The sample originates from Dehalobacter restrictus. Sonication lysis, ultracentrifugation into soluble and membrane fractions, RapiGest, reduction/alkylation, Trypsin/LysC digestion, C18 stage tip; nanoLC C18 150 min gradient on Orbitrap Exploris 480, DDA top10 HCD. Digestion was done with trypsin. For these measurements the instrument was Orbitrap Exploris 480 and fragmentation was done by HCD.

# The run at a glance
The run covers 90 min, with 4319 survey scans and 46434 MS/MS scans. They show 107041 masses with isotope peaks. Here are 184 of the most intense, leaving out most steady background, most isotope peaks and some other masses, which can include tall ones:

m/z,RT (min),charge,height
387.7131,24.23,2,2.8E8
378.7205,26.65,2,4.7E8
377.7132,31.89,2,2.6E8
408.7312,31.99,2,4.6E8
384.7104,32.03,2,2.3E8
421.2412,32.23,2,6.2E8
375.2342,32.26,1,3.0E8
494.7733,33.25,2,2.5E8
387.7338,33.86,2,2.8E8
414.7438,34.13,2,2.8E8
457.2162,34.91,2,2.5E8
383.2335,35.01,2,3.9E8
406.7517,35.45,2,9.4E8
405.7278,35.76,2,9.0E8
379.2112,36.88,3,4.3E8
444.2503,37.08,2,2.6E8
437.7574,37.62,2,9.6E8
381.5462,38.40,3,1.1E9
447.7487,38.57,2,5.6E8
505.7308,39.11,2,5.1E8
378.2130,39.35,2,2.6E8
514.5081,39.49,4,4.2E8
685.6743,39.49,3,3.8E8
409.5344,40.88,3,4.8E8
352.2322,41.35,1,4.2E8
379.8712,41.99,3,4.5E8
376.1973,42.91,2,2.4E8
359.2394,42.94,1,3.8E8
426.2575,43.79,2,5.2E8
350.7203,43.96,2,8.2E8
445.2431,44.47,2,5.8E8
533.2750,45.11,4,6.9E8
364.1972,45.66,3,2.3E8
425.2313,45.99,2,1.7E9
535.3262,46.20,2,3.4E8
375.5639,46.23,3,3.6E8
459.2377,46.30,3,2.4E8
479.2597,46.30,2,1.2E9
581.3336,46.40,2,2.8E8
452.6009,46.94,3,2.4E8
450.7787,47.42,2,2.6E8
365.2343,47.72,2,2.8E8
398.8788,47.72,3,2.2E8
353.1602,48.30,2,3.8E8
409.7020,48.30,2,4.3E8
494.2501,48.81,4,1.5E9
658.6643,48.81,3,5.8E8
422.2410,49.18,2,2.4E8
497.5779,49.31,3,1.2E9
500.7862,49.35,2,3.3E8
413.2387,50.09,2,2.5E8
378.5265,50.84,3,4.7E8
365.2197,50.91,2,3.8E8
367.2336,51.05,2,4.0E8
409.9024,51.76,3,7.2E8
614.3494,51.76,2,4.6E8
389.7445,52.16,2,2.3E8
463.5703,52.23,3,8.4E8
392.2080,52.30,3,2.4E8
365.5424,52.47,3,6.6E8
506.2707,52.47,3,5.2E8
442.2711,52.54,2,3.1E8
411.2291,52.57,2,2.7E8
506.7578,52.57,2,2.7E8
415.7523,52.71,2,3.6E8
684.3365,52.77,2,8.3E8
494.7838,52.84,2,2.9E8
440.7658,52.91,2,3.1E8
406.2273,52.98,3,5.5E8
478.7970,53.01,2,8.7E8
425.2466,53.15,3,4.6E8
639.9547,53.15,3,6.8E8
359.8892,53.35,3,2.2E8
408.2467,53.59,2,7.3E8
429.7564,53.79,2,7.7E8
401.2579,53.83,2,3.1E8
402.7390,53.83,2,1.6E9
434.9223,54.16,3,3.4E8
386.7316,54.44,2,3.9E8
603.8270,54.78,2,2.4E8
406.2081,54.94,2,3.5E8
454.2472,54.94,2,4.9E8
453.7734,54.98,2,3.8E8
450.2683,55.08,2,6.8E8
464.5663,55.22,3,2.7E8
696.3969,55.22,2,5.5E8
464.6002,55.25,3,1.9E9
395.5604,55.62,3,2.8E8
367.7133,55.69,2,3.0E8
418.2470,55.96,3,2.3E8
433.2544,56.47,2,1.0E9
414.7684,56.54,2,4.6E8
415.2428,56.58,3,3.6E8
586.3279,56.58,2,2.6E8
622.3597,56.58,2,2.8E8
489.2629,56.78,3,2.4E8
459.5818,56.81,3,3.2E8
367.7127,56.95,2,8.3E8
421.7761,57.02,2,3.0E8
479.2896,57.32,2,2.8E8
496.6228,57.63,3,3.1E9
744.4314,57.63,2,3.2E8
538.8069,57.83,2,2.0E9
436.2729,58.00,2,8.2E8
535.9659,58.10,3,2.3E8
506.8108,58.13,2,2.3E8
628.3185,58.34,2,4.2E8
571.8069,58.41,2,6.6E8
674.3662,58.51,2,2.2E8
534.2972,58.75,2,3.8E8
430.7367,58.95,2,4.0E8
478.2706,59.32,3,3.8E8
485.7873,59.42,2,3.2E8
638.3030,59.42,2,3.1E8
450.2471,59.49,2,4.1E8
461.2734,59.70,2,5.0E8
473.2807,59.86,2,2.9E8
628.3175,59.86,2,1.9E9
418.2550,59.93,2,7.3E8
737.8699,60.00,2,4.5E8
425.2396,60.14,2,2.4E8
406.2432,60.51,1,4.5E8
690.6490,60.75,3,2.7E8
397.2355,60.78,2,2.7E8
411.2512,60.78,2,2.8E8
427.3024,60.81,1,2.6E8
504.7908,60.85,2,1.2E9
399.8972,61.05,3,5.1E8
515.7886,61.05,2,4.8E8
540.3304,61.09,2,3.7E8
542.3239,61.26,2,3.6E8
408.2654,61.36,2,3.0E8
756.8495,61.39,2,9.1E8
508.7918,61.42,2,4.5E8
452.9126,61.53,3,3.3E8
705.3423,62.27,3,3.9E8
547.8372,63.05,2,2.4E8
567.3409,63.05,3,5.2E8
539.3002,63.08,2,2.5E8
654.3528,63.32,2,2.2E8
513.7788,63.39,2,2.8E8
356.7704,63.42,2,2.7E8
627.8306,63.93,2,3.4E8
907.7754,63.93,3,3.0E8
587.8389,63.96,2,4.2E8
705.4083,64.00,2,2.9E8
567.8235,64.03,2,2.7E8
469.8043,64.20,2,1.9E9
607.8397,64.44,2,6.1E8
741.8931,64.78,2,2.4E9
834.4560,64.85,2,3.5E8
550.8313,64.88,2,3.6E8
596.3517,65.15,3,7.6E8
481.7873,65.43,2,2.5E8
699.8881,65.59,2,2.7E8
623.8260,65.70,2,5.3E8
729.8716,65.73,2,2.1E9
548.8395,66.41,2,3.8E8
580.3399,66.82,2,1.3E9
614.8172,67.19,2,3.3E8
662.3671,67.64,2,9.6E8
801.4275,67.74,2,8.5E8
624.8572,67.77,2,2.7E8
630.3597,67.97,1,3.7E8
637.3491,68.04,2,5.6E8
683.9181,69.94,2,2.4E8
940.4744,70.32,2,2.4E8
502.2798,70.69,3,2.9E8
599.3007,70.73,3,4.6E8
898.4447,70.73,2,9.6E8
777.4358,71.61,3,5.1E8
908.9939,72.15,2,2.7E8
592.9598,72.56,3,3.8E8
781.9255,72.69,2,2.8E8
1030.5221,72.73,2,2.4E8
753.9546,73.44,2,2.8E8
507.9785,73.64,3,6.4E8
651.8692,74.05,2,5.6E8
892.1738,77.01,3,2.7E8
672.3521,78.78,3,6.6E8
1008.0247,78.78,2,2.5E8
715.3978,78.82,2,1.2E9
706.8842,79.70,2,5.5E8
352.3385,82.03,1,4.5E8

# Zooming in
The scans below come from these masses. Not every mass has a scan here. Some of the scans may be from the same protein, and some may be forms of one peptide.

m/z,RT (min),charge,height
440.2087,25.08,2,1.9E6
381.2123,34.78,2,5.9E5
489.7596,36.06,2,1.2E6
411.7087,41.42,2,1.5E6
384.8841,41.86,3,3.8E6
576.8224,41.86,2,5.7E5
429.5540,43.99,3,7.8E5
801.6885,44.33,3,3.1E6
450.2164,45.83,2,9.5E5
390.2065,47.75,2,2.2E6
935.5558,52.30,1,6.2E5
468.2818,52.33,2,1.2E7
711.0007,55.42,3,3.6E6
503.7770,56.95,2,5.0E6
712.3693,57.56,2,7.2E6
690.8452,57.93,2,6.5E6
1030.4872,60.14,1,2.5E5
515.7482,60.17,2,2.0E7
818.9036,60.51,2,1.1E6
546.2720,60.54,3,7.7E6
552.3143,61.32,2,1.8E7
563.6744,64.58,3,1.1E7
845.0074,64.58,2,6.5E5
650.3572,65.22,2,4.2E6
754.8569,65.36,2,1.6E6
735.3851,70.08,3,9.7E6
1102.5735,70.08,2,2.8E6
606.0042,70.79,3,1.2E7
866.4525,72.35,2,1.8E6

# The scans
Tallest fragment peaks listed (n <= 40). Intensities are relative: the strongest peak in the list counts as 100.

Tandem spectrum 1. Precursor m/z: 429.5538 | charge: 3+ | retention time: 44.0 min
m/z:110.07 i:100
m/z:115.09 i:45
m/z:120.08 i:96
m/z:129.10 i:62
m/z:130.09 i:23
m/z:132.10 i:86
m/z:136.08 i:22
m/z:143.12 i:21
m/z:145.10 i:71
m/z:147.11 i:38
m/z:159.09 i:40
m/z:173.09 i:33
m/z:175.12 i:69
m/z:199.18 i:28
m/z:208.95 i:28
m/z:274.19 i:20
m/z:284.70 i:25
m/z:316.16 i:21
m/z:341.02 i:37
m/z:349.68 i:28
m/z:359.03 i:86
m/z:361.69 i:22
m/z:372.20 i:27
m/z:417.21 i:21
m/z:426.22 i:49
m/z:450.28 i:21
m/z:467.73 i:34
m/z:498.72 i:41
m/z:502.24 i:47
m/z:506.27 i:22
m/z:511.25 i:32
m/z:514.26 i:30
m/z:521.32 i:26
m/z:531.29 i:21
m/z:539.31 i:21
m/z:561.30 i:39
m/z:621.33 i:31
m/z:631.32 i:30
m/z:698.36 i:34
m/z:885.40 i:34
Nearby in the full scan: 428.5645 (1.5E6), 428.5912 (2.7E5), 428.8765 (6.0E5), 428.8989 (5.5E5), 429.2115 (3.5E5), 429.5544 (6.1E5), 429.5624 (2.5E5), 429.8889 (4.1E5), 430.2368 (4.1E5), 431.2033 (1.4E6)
Best match: AAFAEVHGTEVR
ID confidence: favoured
Ions assigned: y1 175.12, y2 274.19, y5 561.30, y6 698.36, y6 2+ 349.68, a2 115.09, immonium H 110.07, immonium F 120.08

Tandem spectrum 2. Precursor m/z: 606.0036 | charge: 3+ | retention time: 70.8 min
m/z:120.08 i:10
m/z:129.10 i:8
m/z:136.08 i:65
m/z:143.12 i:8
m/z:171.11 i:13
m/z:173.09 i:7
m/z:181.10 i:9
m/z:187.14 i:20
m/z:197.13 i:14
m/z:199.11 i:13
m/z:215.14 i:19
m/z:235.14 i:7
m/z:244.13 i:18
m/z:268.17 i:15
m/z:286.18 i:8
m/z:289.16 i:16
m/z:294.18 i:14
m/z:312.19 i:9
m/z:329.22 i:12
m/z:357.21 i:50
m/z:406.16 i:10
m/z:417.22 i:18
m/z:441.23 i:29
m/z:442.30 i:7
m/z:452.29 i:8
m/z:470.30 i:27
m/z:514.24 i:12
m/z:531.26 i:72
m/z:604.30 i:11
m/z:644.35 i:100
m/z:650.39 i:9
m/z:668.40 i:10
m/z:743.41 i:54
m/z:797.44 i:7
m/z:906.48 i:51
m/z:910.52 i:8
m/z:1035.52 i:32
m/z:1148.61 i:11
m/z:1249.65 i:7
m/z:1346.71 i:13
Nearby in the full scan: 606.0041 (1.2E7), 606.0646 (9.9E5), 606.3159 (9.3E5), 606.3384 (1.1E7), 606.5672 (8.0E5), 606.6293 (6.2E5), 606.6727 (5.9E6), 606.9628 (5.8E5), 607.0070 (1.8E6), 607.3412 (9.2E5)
Best match: none found

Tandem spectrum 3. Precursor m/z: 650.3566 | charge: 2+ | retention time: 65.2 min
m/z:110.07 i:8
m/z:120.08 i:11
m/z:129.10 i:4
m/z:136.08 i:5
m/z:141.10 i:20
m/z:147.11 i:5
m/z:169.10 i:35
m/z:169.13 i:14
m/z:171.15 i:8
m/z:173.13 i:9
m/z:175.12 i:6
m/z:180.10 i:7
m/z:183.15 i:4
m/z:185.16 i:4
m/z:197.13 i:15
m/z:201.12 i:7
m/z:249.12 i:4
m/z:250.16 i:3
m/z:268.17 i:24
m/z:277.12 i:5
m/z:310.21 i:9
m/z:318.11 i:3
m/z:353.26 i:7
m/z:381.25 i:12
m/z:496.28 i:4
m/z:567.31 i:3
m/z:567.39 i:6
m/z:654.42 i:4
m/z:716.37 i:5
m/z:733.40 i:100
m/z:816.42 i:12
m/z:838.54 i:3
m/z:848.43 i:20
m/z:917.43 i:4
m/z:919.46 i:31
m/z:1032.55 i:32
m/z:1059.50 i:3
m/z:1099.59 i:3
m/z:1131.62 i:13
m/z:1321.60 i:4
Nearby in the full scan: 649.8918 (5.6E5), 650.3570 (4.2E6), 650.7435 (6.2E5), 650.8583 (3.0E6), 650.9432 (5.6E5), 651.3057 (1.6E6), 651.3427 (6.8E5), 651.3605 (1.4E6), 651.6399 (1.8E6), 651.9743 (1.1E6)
Best match: APVLADPLSNFR
ID confidence: secure
Ions assigned: y1 175.12, y6 733.40, y7 848.43, y8 919.46, y9 1032.55, y10 1131.62, b2 169.10, b3 268.17, b4 381.25, b6 567.31, y6-NH3 716.37, b3-H2O 250.16, a2 141.10, a4 353.26, internal PV-CO 169.13, internal LS-CO 173.13, internal PV 197.13, internal LS 201.12, internal PVL 310.21, internal PVLAD 496.28, immonium F 120.08

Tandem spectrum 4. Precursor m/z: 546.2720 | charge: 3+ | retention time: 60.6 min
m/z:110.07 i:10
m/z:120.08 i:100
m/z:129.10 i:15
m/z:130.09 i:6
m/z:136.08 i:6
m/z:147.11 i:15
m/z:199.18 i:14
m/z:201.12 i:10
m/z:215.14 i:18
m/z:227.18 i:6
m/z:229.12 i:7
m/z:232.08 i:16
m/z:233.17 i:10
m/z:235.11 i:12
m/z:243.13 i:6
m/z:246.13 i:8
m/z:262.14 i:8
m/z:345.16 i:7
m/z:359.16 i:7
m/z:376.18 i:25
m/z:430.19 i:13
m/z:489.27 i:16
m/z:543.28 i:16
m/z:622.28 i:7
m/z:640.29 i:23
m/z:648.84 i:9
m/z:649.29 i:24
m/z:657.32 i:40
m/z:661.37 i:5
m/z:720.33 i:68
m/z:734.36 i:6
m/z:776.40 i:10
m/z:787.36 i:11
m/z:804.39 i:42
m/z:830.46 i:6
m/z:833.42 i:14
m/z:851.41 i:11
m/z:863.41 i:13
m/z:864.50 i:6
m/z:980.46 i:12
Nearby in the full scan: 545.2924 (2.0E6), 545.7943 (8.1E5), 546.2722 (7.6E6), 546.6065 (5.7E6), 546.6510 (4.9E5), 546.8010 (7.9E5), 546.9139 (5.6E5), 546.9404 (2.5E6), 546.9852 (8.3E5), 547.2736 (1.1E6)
Best match: KGEDLNFLAC[+57.0215]INDK
ID confidence: secure
Ions assigned: y1 147.11, y2 262.14, y3 376.18, y4 489.27, y5 649.29, y6 720.33, y7 833.42, b4 430.19, b5 543.28, b6 657.32, b7 804.39, y1-H2O 129.10, y1-NH3 130.09, y3-NH3 359.16, b6-NH3 640.29, b7-NH3 787.36, a7 776.40, internal DL-CO 201.12, internal DL 229.12, internal AC[+57.0215] 232.08, internal LAC[+57.0215] 345.16, immonium F 120.08

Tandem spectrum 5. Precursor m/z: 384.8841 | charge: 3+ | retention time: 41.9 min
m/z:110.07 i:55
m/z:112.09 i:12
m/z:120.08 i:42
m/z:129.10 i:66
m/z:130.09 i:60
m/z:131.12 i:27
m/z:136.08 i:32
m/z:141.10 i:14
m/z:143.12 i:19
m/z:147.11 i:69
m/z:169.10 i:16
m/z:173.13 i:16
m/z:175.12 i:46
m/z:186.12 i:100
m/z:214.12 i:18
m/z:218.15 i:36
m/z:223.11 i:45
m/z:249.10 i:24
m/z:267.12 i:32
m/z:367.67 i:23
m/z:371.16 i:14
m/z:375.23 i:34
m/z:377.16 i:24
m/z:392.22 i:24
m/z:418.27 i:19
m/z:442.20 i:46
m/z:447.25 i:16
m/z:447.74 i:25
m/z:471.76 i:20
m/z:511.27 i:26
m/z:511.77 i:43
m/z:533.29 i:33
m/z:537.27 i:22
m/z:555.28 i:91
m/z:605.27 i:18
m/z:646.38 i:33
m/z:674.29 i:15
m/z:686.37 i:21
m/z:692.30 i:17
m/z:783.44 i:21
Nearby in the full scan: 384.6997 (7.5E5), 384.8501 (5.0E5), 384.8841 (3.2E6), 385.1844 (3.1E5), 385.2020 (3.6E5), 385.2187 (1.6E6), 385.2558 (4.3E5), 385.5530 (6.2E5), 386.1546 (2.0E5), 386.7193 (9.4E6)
Best match: LQQHLDSLAK
ID confidence: secure
Ions assigned: y1 147.11, y2 218.15, y4 418.27, y5 533.29, y6 646.38, y7 783.44, y7 2+ 392.22, y1-H2O 129.10, y1-NH3 130.09, y8-H2O 2+ 447.25, y8-NH3 2+ 447.74, y9-H2O 2+ 511.27, y9-NH3 2+ 511.77, immonium H 110.07

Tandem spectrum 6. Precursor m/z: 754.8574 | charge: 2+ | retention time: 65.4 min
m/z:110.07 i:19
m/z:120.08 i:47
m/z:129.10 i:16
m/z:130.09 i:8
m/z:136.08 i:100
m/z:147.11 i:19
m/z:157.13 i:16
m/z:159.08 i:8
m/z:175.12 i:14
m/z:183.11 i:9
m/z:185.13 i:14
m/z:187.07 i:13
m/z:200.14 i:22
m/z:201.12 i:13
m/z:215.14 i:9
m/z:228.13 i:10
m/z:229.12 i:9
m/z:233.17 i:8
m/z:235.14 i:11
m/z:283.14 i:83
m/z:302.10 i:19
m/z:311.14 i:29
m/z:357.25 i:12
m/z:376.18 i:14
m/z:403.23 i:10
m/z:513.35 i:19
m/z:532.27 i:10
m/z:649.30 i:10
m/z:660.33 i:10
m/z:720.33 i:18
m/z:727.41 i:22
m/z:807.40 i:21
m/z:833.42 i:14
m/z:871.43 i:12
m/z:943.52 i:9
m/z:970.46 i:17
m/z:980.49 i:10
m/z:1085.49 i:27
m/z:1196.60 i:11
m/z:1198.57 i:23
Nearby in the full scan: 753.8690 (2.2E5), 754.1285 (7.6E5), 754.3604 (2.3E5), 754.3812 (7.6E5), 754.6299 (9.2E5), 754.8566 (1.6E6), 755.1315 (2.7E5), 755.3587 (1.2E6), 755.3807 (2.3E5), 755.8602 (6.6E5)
Against scan 4, this peptide measures about 128.09 Da lighter. Shared peaks include scan 4's y1, y3, y5, y6 and y7. Moved by the same mass: that scan's b4 to 302.10 (b3 here).
Best match: GEDLNFLAC[+57.0215]INDK
ID confidence: secure
Ions assigned: y1 147.11, y3 376.18, y5 649.30, y6 720.33, y7 833.42, y8 980.49, b2 187.07, b3 302.10, y1-H2O 129.10, y1-NH3 130.09, a2 159.08, immonium F 120.08

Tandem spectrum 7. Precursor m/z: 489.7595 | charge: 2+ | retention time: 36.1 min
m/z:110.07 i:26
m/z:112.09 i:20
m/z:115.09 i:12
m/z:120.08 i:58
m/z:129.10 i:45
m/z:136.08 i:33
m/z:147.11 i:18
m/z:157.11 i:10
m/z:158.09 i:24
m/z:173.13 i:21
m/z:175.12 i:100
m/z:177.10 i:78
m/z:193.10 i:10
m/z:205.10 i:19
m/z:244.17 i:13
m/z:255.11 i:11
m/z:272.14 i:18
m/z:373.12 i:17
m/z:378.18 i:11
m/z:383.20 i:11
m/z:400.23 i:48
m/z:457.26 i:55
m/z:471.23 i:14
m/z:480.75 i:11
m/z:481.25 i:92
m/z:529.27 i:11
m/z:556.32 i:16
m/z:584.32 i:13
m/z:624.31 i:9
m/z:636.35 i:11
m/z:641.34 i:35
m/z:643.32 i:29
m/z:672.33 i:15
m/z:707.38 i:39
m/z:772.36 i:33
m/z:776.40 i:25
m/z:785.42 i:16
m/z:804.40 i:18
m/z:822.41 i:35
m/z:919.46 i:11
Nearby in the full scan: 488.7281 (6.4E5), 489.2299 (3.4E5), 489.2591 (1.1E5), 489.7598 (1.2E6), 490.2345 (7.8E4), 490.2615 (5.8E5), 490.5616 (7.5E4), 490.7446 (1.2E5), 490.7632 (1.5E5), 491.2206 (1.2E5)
Best match: RDAAGIGYR
ID confidence: secure
Ions assigned: y1 175.12, y6 636.35, y7 707.38, y8 822.41, b2 272.14, b5 471.23, b6 584.32, b7 641.34, b8 804.40, y1-H2O 157.11, y1-NH3 158.09, y3-NH3 378.18, b2-NH3 255.11, b7-NH3 624.31, a6 556.32, a8 776.40, p-H2O 2+ 480.75, p-NH3 2+ 481.25, immonium R-NH3 112.09, immonium Y 136.08
Probably mixed in: GFENEPQR (2+), giving b2 205.10, y3 400.23, y4 529.27, y5 643.32, y6 772.36

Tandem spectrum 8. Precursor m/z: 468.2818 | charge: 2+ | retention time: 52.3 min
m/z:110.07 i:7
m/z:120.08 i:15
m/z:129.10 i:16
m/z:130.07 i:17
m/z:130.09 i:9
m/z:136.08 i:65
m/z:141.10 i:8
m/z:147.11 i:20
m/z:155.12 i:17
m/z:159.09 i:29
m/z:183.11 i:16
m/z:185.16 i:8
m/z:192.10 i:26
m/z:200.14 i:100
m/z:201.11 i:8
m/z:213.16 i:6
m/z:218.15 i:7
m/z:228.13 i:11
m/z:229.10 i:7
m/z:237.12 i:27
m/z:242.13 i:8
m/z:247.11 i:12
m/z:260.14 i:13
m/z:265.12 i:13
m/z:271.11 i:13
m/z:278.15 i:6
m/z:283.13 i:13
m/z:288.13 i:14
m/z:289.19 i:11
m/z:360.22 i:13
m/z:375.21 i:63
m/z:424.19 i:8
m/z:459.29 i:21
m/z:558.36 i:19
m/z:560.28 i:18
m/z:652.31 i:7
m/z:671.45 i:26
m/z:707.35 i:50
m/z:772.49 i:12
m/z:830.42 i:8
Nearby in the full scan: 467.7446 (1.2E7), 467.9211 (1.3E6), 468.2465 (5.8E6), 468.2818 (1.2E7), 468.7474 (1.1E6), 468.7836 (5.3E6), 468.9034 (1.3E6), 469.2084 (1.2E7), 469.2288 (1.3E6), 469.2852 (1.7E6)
Best match: YTLVVAAAK
ID confidence: secure
Ions assigned: y1 147.11, y2 218.15, y3 289.19, y4 360.22, y5 459.29, y6 558.36, y7 671.45, y8 772.49, b2 265.12, y1-H2O 129.10, y1-NH3 130.09, y2-H2O 200.14, b2-H2O 247.11, a2 237.12, immonium Y 136.08

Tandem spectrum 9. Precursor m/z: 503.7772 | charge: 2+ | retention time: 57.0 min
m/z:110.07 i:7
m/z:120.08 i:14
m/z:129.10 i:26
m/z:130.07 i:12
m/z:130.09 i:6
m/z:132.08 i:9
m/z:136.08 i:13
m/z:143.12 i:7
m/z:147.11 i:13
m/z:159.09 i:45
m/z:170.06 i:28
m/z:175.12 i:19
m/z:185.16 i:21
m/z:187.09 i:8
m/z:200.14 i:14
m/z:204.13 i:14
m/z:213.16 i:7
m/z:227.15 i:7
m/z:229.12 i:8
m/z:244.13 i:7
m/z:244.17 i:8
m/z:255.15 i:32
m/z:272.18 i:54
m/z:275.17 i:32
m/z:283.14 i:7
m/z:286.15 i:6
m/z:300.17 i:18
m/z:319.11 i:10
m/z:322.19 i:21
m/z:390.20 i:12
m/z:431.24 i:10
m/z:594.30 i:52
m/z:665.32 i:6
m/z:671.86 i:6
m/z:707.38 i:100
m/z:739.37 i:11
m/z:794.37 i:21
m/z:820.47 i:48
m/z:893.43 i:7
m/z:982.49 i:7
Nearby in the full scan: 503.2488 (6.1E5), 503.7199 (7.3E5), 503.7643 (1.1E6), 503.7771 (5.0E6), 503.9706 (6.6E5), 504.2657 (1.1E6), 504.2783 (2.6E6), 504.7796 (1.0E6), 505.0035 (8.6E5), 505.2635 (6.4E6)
Best match: WLIYQQR
ID confidence: secure
Ions assigned: y1 175.12, y3 431.24, y4 594.30, y5 707.38, y6 820.47, b2 300.17, y2-NH3 286.15, a2 272.18, immonium Y 136.08, immonium W 159.09

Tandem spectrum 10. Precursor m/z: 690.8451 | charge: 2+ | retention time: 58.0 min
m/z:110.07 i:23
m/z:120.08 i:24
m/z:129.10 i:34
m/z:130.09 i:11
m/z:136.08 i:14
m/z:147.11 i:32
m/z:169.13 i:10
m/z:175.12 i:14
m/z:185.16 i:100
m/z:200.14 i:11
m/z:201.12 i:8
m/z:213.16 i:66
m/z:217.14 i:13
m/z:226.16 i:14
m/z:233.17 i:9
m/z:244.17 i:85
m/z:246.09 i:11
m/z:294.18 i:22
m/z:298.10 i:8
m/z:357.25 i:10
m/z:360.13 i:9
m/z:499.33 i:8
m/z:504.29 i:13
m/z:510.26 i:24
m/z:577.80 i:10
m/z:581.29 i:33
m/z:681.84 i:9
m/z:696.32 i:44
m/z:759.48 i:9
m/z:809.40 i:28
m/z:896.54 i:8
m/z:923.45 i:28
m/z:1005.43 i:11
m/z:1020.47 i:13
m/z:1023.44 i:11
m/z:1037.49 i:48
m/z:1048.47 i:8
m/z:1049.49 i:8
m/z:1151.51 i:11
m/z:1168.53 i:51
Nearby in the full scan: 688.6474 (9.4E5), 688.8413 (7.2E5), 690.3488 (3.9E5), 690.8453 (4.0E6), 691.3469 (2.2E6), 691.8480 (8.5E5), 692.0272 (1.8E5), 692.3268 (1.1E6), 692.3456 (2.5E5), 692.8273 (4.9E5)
Best match: VLMNNLDASEFK
ID confidence: secure
Ions assigned: y1 147.11, y2 294.18, y4 510.26, y5 581.29, y6 696.32, y7 809.40, y8 923.45, y9 1037.49, y10 1168.53, b2 213.16, y1-H2O 129.10, y1-NH3 130.09, y9-NH3 1020.47, y10-NH3 1151.51, a2 185.16, p-H2O 2+ 681.84, internal MN 246.09, internal MNN 360.13, immonium F 120.08

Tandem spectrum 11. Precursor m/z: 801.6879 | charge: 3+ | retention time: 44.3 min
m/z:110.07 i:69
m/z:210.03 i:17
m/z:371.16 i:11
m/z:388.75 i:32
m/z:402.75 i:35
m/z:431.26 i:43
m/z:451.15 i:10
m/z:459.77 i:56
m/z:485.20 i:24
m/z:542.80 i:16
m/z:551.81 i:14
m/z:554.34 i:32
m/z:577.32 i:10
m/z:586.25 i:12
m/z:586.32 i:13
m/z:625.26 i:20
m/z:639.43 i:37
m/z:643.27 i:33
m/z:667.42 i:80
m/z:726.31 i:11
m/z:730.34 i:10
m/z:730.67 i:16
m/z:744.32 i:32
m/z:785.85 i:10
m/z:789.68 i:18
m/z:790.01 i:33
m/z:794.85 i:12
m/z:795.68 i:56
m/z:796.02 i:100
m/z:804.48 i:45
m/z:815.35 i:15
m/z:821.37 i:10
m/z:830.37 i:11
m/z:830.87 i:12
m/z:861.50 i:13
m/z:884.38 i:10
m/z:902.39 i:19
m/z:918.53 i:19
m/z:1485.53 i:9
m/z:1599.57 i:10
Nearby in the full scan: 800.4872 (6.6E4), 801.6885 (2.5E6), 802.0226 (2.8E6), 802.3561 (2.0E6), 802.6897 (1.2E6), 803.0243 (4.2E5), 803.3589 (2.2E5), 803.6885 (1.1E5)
Best match: unassigned

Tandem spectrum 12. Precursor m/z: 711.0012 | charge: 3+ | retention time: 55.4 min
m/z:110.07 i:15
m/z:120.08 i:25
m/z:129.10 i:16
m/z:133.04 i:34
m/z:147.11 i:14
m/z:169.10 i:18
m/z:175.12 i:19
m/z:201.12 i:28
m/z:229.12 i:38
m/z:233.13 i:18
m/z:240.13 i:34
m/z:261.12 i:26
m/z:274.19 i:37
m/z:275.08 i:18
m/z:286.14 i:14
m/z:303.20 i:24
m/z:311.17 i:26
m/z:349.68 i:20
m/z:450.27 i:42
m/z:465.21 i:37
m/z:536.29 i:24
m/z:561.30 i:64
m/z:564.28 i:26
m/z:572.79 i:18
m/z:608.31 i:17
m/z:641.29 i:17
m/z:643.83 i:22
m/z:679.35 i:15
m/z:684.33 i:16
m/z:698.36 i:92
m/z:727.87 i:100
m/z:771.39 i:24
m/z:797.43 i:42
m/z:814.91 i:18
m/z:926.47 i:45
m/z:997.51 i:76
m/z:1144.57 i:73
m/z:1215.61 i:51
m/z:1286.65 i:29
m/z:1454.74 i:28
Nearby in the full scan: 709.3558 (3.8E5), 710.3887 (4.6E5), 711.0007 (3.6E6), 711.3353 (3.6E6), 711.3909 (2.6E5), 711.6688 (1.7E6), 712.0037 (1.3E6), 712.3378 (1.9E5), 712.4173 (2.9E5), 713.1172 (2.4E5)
Best match: LDGGC[+57.0215]SSPAAAFAEVHGTEVR
ID confidence: secure
Ions assigned: y1 175.12, y2 274.19, y5 561.30, y6 698.36, y6 2+ 349.68, y7 797.43, y8 926.47, y9 997.51, y10 1144.57, y10 2+ 572.79, y11 1215.61, y11 2+ 608.31, y12 1286.65, y12 2+ 643.83, y13 2+ 679.35, y14 1454.74, y14 2+ 727.87, y15 2+ 771.39, y16 2+ 814.91, b2 229.12, b3 286.14, y10-NH3 2+ 564.28, a2 201.12, internal PA 169.10, internal PAA 240.13, internal GGC[+57.0215] 275.08, internal PAAA 311.17, immonium H 110.07, immonium F 120.08, immonium C(cam) 133.04

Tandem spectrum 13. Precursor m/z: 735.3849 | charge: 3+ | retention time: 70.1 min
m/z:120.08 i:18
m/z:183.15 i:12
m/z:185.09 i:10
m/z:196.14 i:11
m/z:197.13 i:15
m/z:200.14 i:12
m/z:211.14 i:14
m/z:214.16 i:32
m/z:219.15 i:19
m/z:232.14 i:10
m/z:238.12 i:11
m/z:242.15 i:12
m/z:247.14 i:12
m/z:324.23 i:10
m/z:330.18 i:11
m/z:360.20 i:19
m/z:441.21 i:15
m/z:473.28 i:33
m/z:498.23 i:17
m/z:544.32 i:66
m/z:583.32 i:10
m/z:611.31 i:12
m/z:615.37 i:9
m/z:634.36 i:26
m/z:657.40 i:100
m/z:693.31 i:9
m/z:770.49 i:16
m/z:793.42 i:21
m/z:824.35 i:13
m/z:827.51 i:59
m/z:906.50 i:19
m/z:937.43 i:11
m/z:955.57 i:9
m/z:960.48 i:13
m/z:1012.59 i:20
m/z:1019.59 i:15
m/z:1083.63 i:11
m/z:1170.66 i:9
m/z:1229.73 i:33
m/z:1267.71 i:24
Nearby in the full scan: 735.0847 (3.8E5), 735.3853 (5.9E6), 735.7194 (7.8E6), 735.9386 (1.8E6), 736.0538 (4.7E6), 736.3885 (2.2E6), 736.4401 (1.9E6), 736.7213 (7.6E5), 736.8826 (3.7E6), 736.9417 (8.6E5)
Best match: VFSTEEMIPSAGQGILAIQGR
ID confidence: secure
Ions assigned: y2 232.14, y3 360.20, y4 473.28, y5 544.32, y6 657.40, y7 770.49, y8 827.51, y9 955.57, y10 1012.59, y11 1083.63, y12 1170.66, y13 1267.71, y13 2+ 634.36, b2 247.14, b6 693.31, b7 824.35, b8 937.43, a2 219.15, internal IP-CO 183.15, internal PS 185.09, internal IP 211.14, internal PSAGQ 441.21, internal PSAGQG 498.23, immonium F 120.08
Probably mixed in: QLPLLLYQIQNK (2+), giving b2 242.15, y6 793.42, y7 906.50, y8 1019.59, y10 1229.73

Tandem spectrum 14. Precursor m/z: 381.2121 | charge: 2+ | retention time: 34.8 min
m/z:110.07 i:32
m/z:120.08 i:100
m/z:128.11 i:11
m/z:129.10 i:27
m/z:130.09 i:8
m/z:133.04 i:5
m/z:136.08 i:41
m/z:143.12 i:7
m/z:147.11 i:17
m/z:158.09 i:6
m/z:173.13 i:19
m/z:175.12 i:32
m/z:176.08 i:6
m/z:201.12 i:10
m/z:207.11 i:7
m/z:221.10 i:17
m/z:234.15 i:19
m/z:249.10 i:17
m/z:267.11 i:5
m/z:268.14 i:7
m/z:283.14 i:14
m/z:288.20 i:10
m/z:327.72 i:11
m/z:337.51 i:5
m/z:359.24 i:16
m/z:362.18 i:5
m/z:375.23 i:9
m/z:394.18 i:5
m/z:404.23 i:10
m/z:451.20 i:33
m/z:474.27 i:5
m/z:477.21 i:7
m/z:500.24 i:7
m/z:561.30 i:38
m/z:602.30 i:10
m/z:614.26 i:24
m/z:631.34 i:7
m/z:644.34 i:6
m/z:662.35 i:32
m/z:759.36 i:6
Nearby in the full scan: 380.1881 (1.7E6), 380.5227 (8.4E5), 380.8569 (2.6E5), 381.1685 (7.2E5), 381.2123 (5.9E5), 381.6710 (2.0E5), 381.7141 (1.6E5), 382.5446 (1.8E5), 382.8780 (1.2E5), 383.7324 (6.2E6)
Best match: VTSDALR
ID confidence: secure
Ions assigned: y1 175.12, y2 288.20, y3 359.24, y4 474.27, y5 561.30, y6 662.35, b2 201.12, y1-NH3 158.09, y6-H2O 644.34, a2 173.13

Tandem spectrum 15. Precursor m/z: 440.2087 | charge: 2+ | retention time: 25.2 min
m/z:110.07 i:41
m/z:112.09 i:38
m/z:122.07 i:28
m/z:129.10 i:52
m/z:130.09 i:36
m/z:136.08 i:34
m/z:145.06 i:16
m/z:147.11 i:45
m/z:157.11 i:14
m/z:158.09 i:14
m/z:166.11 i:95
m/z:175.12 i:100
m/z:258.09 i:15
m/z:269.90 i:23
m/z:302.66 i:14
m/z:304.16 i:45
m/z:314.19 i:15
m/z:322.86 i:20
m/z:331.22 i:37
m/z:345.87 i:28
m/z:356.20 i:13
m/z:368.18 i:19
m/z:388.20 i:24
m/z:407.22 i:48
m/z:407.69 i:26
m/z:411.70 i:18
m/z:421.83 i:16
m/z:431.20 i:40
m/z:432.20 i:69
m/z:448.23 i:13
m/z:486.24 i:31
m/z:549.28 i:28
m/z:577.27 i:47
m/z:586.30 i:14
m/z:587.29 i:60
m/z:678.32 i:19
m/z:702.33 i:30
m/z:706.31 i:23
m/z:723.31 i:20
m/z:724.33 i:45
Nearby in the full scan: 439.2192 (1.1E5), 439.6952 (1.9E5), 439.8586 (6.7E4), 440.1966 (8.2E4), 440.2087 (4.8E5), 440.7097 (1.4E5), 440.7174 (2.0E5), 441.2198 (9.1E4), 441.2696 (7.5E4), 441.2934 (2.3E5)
Best match: GSMTGDRR
ID confidence: secure
Ions assigned: y1 175.12, y2 331.22, y5 2+ 302.66, y6 2+ 368.18, y7 2+ 411.70, b2 145.06, y1-H2O 157.11, y1-NH3 158.09, y2-NH3 314.19, y4-NH3 486.24, y5-H2O 586.30, y5-NH3 587.29, b3-H2O 258.09, p-H2O 2+ 431.20, immonium R-NH3 112.09

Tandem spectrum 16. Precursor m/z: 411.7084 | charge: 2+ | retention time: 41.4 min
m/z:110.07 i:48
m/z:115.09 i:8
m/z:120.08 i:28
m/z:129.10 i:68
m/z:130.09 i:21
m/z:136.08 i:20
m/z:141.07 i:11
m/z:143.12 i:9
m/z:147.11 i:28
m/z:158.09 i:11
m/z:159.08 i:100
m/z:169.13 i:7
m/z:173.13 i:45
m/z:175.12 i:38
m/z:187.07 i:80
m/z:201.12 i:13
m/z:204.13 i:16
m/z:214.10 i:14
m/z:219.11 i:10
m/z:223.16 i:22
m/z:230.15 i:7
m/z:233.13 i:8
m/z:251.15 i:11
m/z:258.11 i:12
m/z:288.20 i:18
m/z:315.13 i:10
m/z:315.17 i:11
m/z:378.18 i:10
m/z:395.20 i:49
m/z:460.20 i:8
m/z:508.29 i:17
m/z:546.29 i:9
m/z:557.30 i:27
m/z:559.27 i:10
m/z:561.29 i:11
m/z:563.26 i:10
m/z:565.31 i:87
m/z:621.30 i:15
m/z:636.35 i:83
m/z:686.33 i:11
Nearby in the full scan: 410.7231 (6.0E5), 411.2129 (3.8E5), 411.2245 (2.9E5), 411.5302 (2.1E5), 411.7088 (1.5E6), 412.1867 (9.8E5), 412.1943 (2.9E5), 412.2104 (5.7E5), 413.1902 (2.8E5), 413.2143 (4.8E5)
Relative to scan 7, the neutral mass is about 156.10 Da lighter. The peaks in common include that scan's y1 and y6. Moved by the same mass: scan 7's b5 to 315.13 (b4 here).
Best match: DAAGIGYR
ID confidence: secure
Ions assigned: y1 175.12, y3 395.20, y4 508.29, y5 565.31, y6 636.35, b2 187.07, b3 258.11, b4 315.13, y1-NH3 158.09, y3-NH3 378.18, a2 159.08, immonium Y 136.08

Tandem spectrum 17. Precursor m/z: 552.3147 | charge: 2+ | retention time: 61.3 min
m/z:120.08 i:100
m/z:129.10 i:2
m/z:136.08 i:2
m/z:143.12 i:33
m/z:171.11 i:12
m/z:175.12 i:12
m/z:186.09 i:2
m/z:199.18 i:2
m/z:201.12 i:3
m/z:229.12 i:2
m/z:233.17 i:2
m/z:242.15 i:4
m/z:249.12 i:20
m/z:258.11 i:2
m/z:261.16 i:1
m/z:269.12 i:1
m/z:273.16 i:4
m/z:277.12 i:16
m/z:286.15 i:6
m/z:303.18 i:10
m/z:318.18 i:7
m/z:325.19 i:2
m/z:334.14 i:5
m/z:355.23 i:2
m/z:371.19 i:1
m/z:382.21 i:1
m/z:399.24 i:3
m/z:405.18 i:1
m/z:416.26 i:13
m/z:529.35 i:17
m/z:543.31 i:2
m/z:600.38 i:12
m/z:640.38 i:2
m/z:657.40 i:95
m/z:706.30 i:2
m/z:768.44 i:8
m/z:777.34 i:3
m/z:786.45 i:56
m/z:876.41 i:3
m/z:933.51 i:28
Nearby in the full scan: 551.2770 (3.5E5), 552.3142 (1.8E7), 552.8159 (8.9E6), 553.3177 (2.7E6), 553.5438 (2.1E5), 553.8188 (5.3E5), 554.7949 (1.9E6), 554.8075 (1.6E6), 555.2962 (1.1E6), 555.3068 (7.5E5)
Best match: GLFEGALIQR
ID confidence: secure
Ions assigned: y1 175.12, y2 303.18, y3 416.26, y4 529.35, y5 600.38, y6 657.40, y7 786.45, y8 933.51, b2 171.11, b3 318.18, y2-NH3 286.15, y3-NH3 399.24, y6-NH3 640.38, y7-H2O 768.44, a2 143.12, p-H2O 2+ 543.31, internal LF-CO 233.17, internal IQ 242.15, internal FE-CO 249.12, internal EGA 258.11, internal LF 261.16, internal FE 277.12, internal FEG 334.14, internal LIQ 355.23, internal EGAL 371.19, internal FEGA 405.18, immonium F 120.08

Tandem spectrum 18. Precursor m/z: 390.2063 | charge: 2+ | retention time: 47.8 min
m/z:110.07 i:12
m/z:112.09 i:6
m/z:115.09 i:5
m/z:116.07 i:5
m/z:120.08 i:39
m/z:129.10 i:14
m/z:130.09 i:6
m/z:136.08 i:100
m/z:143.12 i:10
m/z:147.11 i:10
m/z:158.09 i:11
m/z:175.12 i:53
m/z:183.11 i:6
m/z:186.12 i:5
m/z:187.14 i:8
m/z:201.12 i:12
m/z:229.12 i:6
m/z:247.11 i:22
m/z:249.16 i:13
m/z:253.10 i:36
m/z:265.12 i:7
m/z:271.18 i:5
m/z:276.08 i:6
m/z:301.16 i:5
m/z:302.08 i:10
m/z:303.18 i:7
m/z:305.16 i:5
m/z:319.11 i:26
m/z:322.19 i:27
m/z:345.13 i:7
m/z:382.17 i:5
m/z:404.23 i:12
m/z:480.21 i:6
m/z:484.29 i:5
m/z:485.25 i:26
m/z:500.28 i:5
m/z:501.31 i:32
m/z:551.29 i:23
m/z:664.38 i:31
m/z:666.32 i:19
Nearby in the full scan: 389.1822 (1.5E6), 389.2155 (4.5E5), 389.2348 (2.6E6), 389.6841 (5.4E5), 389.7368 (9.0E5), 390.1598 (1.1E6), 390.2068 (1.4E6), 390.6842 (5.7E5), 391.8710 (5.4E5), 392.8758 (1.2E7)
Best match: LDFTAGR
ID confidence: probable
Ions assigned: y1 175.12, y3 303.18, y4 404.23, y5 551.29, y6 666.32, b2 229.12, y1-NH3 158.09, a2 201.12, immonium R-NH3 112.09, immonium F 120.08

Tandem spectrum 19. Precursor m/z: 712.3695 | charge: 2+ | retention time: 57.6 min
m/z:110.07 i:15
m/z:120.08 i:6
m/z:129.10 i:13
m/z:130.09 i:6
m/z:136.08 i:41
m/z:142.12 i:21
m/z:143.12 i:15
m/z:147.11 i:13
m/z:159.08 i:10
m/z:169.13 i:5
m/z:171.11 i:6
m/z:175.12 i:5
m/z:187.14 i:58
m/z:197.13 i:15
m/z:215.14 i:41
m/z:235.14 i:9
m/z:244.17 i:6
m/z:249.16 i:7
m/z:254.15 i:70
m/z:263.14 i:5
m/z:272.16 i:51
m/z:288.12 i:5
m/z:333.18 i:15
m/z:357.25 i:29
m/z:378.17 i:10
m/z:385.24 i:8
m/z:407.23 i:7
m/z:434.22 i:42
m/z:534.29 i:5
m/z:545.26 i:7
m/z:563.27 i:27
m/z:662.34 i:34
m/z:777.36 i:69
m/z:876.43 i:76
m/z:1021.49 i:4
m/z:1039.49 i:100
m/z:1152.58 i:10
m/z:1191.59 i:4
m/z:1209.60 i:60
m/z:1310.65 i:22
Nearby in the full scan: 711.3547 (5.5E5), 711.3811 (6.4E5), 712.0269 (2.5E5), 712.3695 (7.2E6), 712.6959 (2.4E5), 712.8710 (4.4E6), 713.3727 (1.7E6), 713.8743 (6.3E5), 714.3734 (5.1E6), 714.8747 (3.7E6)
Best match: ITGLYVDVETGEK
ID confidence: secure
Ions assigned: y1 147.11, y3 333.18, y4 434.22, y5 563.27, y6 662.34, y7 777.36, y8 876.43, y9 1039.49, y10 1152.58, y11 1209.60, y12 1310.65, b2 215.14, b3 272.16, b4 385.24, y1-H2O 129.10, y1-NH3 130.09, y5-H2O 545.26, y9-H2O 1021.49, y11-H2O 1191.59, b2-H2O 197.13, b3-H2O 254.15, a2 187.14, a3 244.17, a4 357.25, internal GL-CO 143.12, internal TG 159.08, internal GL 171.11, internal YV-CO 235.14, internal YV 263.14, internal ETG 288.12, internal YVD 378.17, immonium Y 136.08

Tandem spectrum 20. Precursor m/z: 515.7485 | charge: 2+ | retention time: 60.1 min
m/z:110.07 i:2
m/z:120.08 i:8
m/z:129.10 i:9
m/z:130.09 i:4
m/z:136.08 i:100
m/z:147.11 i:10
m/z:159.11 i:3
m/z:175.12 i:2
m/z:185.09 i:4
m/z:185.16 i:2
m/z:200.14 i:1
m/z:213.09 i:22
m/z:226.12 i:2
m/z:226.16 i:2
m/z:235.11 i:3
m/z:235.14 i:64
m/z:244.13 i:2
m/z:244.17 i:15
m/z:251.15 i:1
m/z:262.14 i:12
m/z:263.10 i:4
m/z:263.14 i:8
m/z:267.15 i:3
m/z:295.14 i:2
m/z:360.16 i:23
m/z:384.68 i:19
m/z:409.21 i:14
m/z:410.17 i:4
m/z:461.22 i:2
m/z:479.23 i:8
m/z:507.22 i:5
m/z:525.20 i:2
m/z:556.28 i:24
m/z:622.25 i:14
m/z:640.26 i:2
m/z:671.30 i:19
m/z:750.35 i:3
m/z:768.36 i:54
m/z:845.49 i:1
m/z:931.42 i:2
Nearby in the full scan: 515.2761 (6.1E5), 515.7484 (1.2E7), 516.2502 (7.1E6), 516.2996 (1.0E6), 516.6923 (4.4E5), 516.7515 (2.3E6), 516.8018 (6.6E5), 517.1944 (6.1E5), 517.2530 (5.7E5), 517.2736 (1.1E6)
Best match: VYPDFFDK
ID confidence: secure
Ions assigned: y1 147.11, y2 262.14, y3 409.21, y4 556.28, y5 671.30, y6 768.36, y6 2+ 384.68, y7 931.42, b2 263.14, y1-H2O 129.10, y1-NH3 130.09, y2-H2O 244.13, y6-H2O 750.35, a2 235.14, internal PD-CO 185.09, internal PD 213.09, internal DF-CO 235.11, internal DF 263.10, internal FF-CO 267.15, internal FF 295.14, internal PDF 360.16, internal DFF 410.17, internal PDFF 507.22, internal DFFD 525.20, internal PDFFD 622.25, immonium F 120.08, immonium Y 136.08

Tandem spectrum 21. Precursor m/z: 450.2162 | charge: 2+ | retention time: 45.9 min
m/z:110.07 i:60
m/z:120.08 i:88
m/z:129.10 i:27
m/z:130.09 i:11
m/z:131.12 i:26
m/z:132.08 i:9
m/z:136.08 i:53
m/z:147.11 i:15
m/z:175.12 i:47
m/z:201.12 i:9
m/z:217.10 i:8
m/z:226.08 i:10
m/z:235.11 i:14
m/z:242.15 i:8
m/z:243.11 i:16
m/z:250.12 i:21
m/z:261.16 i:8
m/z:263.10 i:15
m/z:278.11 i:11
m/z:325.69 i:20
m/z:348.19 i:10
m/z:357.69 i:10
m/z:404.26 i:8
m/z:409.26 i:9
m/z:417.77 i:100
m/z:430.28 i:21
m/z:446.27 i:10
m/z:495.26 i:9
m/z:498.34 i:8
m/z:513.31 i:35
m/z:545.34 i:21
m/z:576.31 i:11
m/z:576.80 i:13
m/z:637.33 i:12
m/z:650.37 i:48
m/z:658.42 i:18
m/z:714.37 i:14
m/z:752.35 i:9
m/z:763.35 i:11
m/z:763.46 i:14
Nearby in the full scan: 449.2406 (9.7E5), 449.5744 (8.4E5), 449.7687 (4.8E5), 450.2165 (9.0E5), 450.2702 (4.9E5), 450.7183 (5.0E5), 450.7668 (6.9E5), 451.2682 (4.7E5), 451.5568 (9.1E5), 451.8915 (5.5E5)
Best match: FDAAFSNK
ID confidence: probable
Ions assigned: y1 147.11, y2 261.16, y3 348.19, y4 495.26, y6 637.33, y7 752.35, b2 263.10, y1-H2O 129.10, y1-NH3 130.09, a2 235.11, immonium F 120.08

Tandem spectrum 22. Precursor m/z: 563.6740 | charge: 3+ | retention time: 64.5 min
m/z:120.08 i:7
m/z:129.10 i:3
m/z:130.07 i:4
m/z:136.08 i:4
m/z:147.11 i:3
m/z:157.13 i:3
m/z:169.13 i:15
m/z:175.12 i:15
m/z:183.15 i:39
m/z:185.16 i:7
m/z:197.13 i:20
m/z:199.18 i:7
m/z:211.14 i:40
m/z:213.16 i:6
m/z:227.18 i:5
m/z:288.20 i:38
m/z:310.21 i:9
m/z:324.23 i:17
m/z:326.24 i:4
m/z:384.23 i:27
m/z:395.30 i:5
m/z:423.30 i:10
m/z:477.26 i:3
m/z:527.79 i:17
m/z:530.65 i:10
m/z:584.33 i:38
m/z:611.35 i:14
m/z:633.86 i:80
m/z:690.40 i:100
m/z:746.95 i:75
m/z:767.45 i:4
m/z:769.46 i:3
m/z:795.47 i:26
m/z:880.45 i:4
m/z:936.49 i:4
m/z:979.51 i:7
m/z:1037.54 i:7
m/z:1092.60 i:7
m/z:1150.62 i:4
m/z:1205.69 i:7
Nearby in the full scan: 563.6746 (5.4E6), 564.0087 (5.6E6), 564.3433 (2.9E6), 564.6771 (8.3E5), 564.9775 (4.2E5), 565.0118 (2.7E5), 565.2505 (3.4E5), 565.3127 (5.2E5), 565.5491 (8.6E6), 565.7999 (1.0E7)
Best match: VPLIVLTADRPPELR
ID confidence: secure
Ions assigned: y1 175.12, y2 288.20, y5 611.35, y6 767.45, y6 2+ 384.23, y8 2+ 477.26, y9 2+ 527.79, y10 2+ 584.33, y11 2+ 633.86, y12 2+ 690.40, y13 2+ 746.95, y14 2+ 795.47, y14 3+ 530.65, b2 197.13, b3 310.21, b4 423.30, y8-NH3 936.49, y9-NH3 1037.54, y10-NH3 1150.62, a2 169.13, a4 395.30, internal PL-CO 183.15, internal IV-CO 185.16, internal LI-CO 199.18, internal PL 211.14, internal IV 213.16, internal LI 227.18, internal PLI 324.23, internal LIV 326.24

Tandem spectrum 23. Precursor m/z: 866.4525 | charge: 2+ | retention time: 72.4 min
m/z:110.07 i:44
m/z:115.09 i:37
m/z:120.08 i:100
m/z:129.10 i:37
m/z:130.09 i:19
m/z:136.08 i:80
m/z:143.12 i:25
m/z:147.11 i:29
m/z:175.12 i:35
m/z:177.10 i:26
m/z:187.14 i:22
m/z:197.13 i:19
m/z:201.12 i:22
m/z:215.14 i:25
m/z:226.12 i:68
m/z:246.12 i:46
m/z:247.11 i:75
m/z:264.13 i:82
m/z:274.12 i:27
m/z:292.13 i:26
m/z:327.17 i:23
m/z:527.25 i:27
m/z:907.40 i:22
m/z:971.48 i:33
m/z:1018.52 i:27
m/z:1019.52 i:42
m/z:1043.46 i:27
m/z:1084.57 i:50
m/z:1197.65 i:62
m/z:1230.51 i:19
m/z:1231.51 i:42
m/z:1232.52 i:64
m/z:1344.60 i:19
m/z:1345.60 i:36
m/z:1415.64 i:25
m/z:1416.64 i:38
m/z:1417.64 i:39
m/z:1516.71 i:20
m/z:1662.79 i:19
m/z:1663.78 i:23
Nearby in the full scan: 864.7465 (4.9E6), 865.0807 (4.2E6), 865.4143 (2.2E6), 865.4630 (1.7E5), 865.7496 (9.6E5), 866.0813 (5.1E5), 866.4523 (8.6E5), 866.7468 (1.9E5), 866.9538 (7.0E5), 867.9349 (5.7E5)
Best match: GFSSGVILDSYQAFLK
ID confidence: probable
Ions assigned: y1 147.11, y8 971.48, y9 1084.57, y10 1197.65, b3 292.13, y1-H2O 129.10, y1-NH3 130.09, b3-H2O 274.12, a2 177.10, a3 264.13, immonium F 120.08, immonium Y 136.08

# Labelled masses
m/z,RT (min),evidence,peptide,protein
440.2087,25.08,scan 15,GSMTGDRR,hemC
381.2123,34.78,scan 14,VTSDALR,rpoZ
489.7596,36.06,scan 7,RDAAGIGYR,hemC
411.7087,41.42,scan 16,DAAGIGYR,hemC
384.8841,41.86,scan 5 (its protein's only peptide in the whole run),LQQHLDSLAK,Carbon-nitrogen hydrolase family protein (A0A857DH31) (rests on one peptide)
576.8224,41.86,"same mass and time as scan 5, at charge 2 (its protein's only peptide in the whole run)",LQQHLDSLAK,Carbon-nitrogen hydrolase family protein (A0A857DH31) (rests on one peptide)
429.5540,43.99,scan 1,AAFAEVHGTEVR (uncertain),"hemC, if the peptide is right"
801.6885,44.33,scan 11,unknown,-
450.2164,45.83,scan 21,FDAAFSNK,menD
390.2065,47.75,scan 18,LDFTAGR,menD
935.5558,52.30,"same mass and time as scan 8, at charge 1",YTLVVAAAK,rpoZ
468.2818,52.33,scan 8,YTLVVAAAK,rpoZ
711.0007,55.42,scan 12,LDGGC[+57.0215]SSPAAAFAEVHGTEVR,hemC
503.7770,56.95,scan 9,WLIYQQR,menD
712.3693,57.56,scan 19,ITGLYVDVETGEK,hemC
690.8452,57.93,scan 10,VLMNNLDASEFK,rpoZ
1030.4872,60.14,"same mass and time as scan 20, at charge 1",VYPDFFDK,rpoZ
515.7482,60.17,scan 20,VYPDFFDK,rpoZ
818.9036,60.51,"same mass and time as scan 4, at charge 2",KGEDLNFLAC[+57.0215]INDK,hemC
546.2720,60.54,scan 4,KGEDLNFLAC[+57.0215]INDK,hemC
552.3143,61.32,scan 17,GLFEGALIQR,menD
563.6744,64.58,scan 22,VPLIVLTADRPPELR,menD
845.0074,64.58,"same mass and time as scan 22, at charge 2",VPLIVLTADRPPELR,menD
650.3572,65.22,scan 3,APVLADPLSNFR,menD
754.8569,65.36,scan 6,GEDLNFLAC[+57.0215]INDK,hemC
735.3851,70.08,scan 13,VFSTEEMIPSAGQGILAIQGR,hemC
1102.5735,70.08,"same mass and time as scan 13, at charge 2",VFSTEEMIPSAGQGILAIQGR,hemC
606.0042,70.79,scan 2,unknown,-
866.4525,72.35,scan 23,GFSSGVILDSYQAFLK,menD

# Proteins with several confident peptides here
- Scans 3, 9, 17, 18, 21, 22 and 23: 7 peptides of 2-succinyl-5-enolpyruvyl-6-hydroxy-3-cyclohexene-1-carboxylate synthase (menD, A0A857DJL2). These scans cover residues 97-111, 184-190, 223-230, 257-284, 365-371 and 384-393 of its 572 residues.
- Scans 4, 6, 7, 12, 13, 15, 16 and 19: 8 peptides of Porphobilinogen deaminase (hemC, A0A857DMG3). These scans cover residues 187-221, 237-270 and 273-288 of its 298 residues. Scan 1 may belong here too.
- Scans 8, 10, 14 and 20: 4 peptides of DNA-directed RNA polymerase subunit omega (rpoZ, A0A857DIP2). These scans cover residues 17-25, 29-40 and 57-71 of its 71 residues.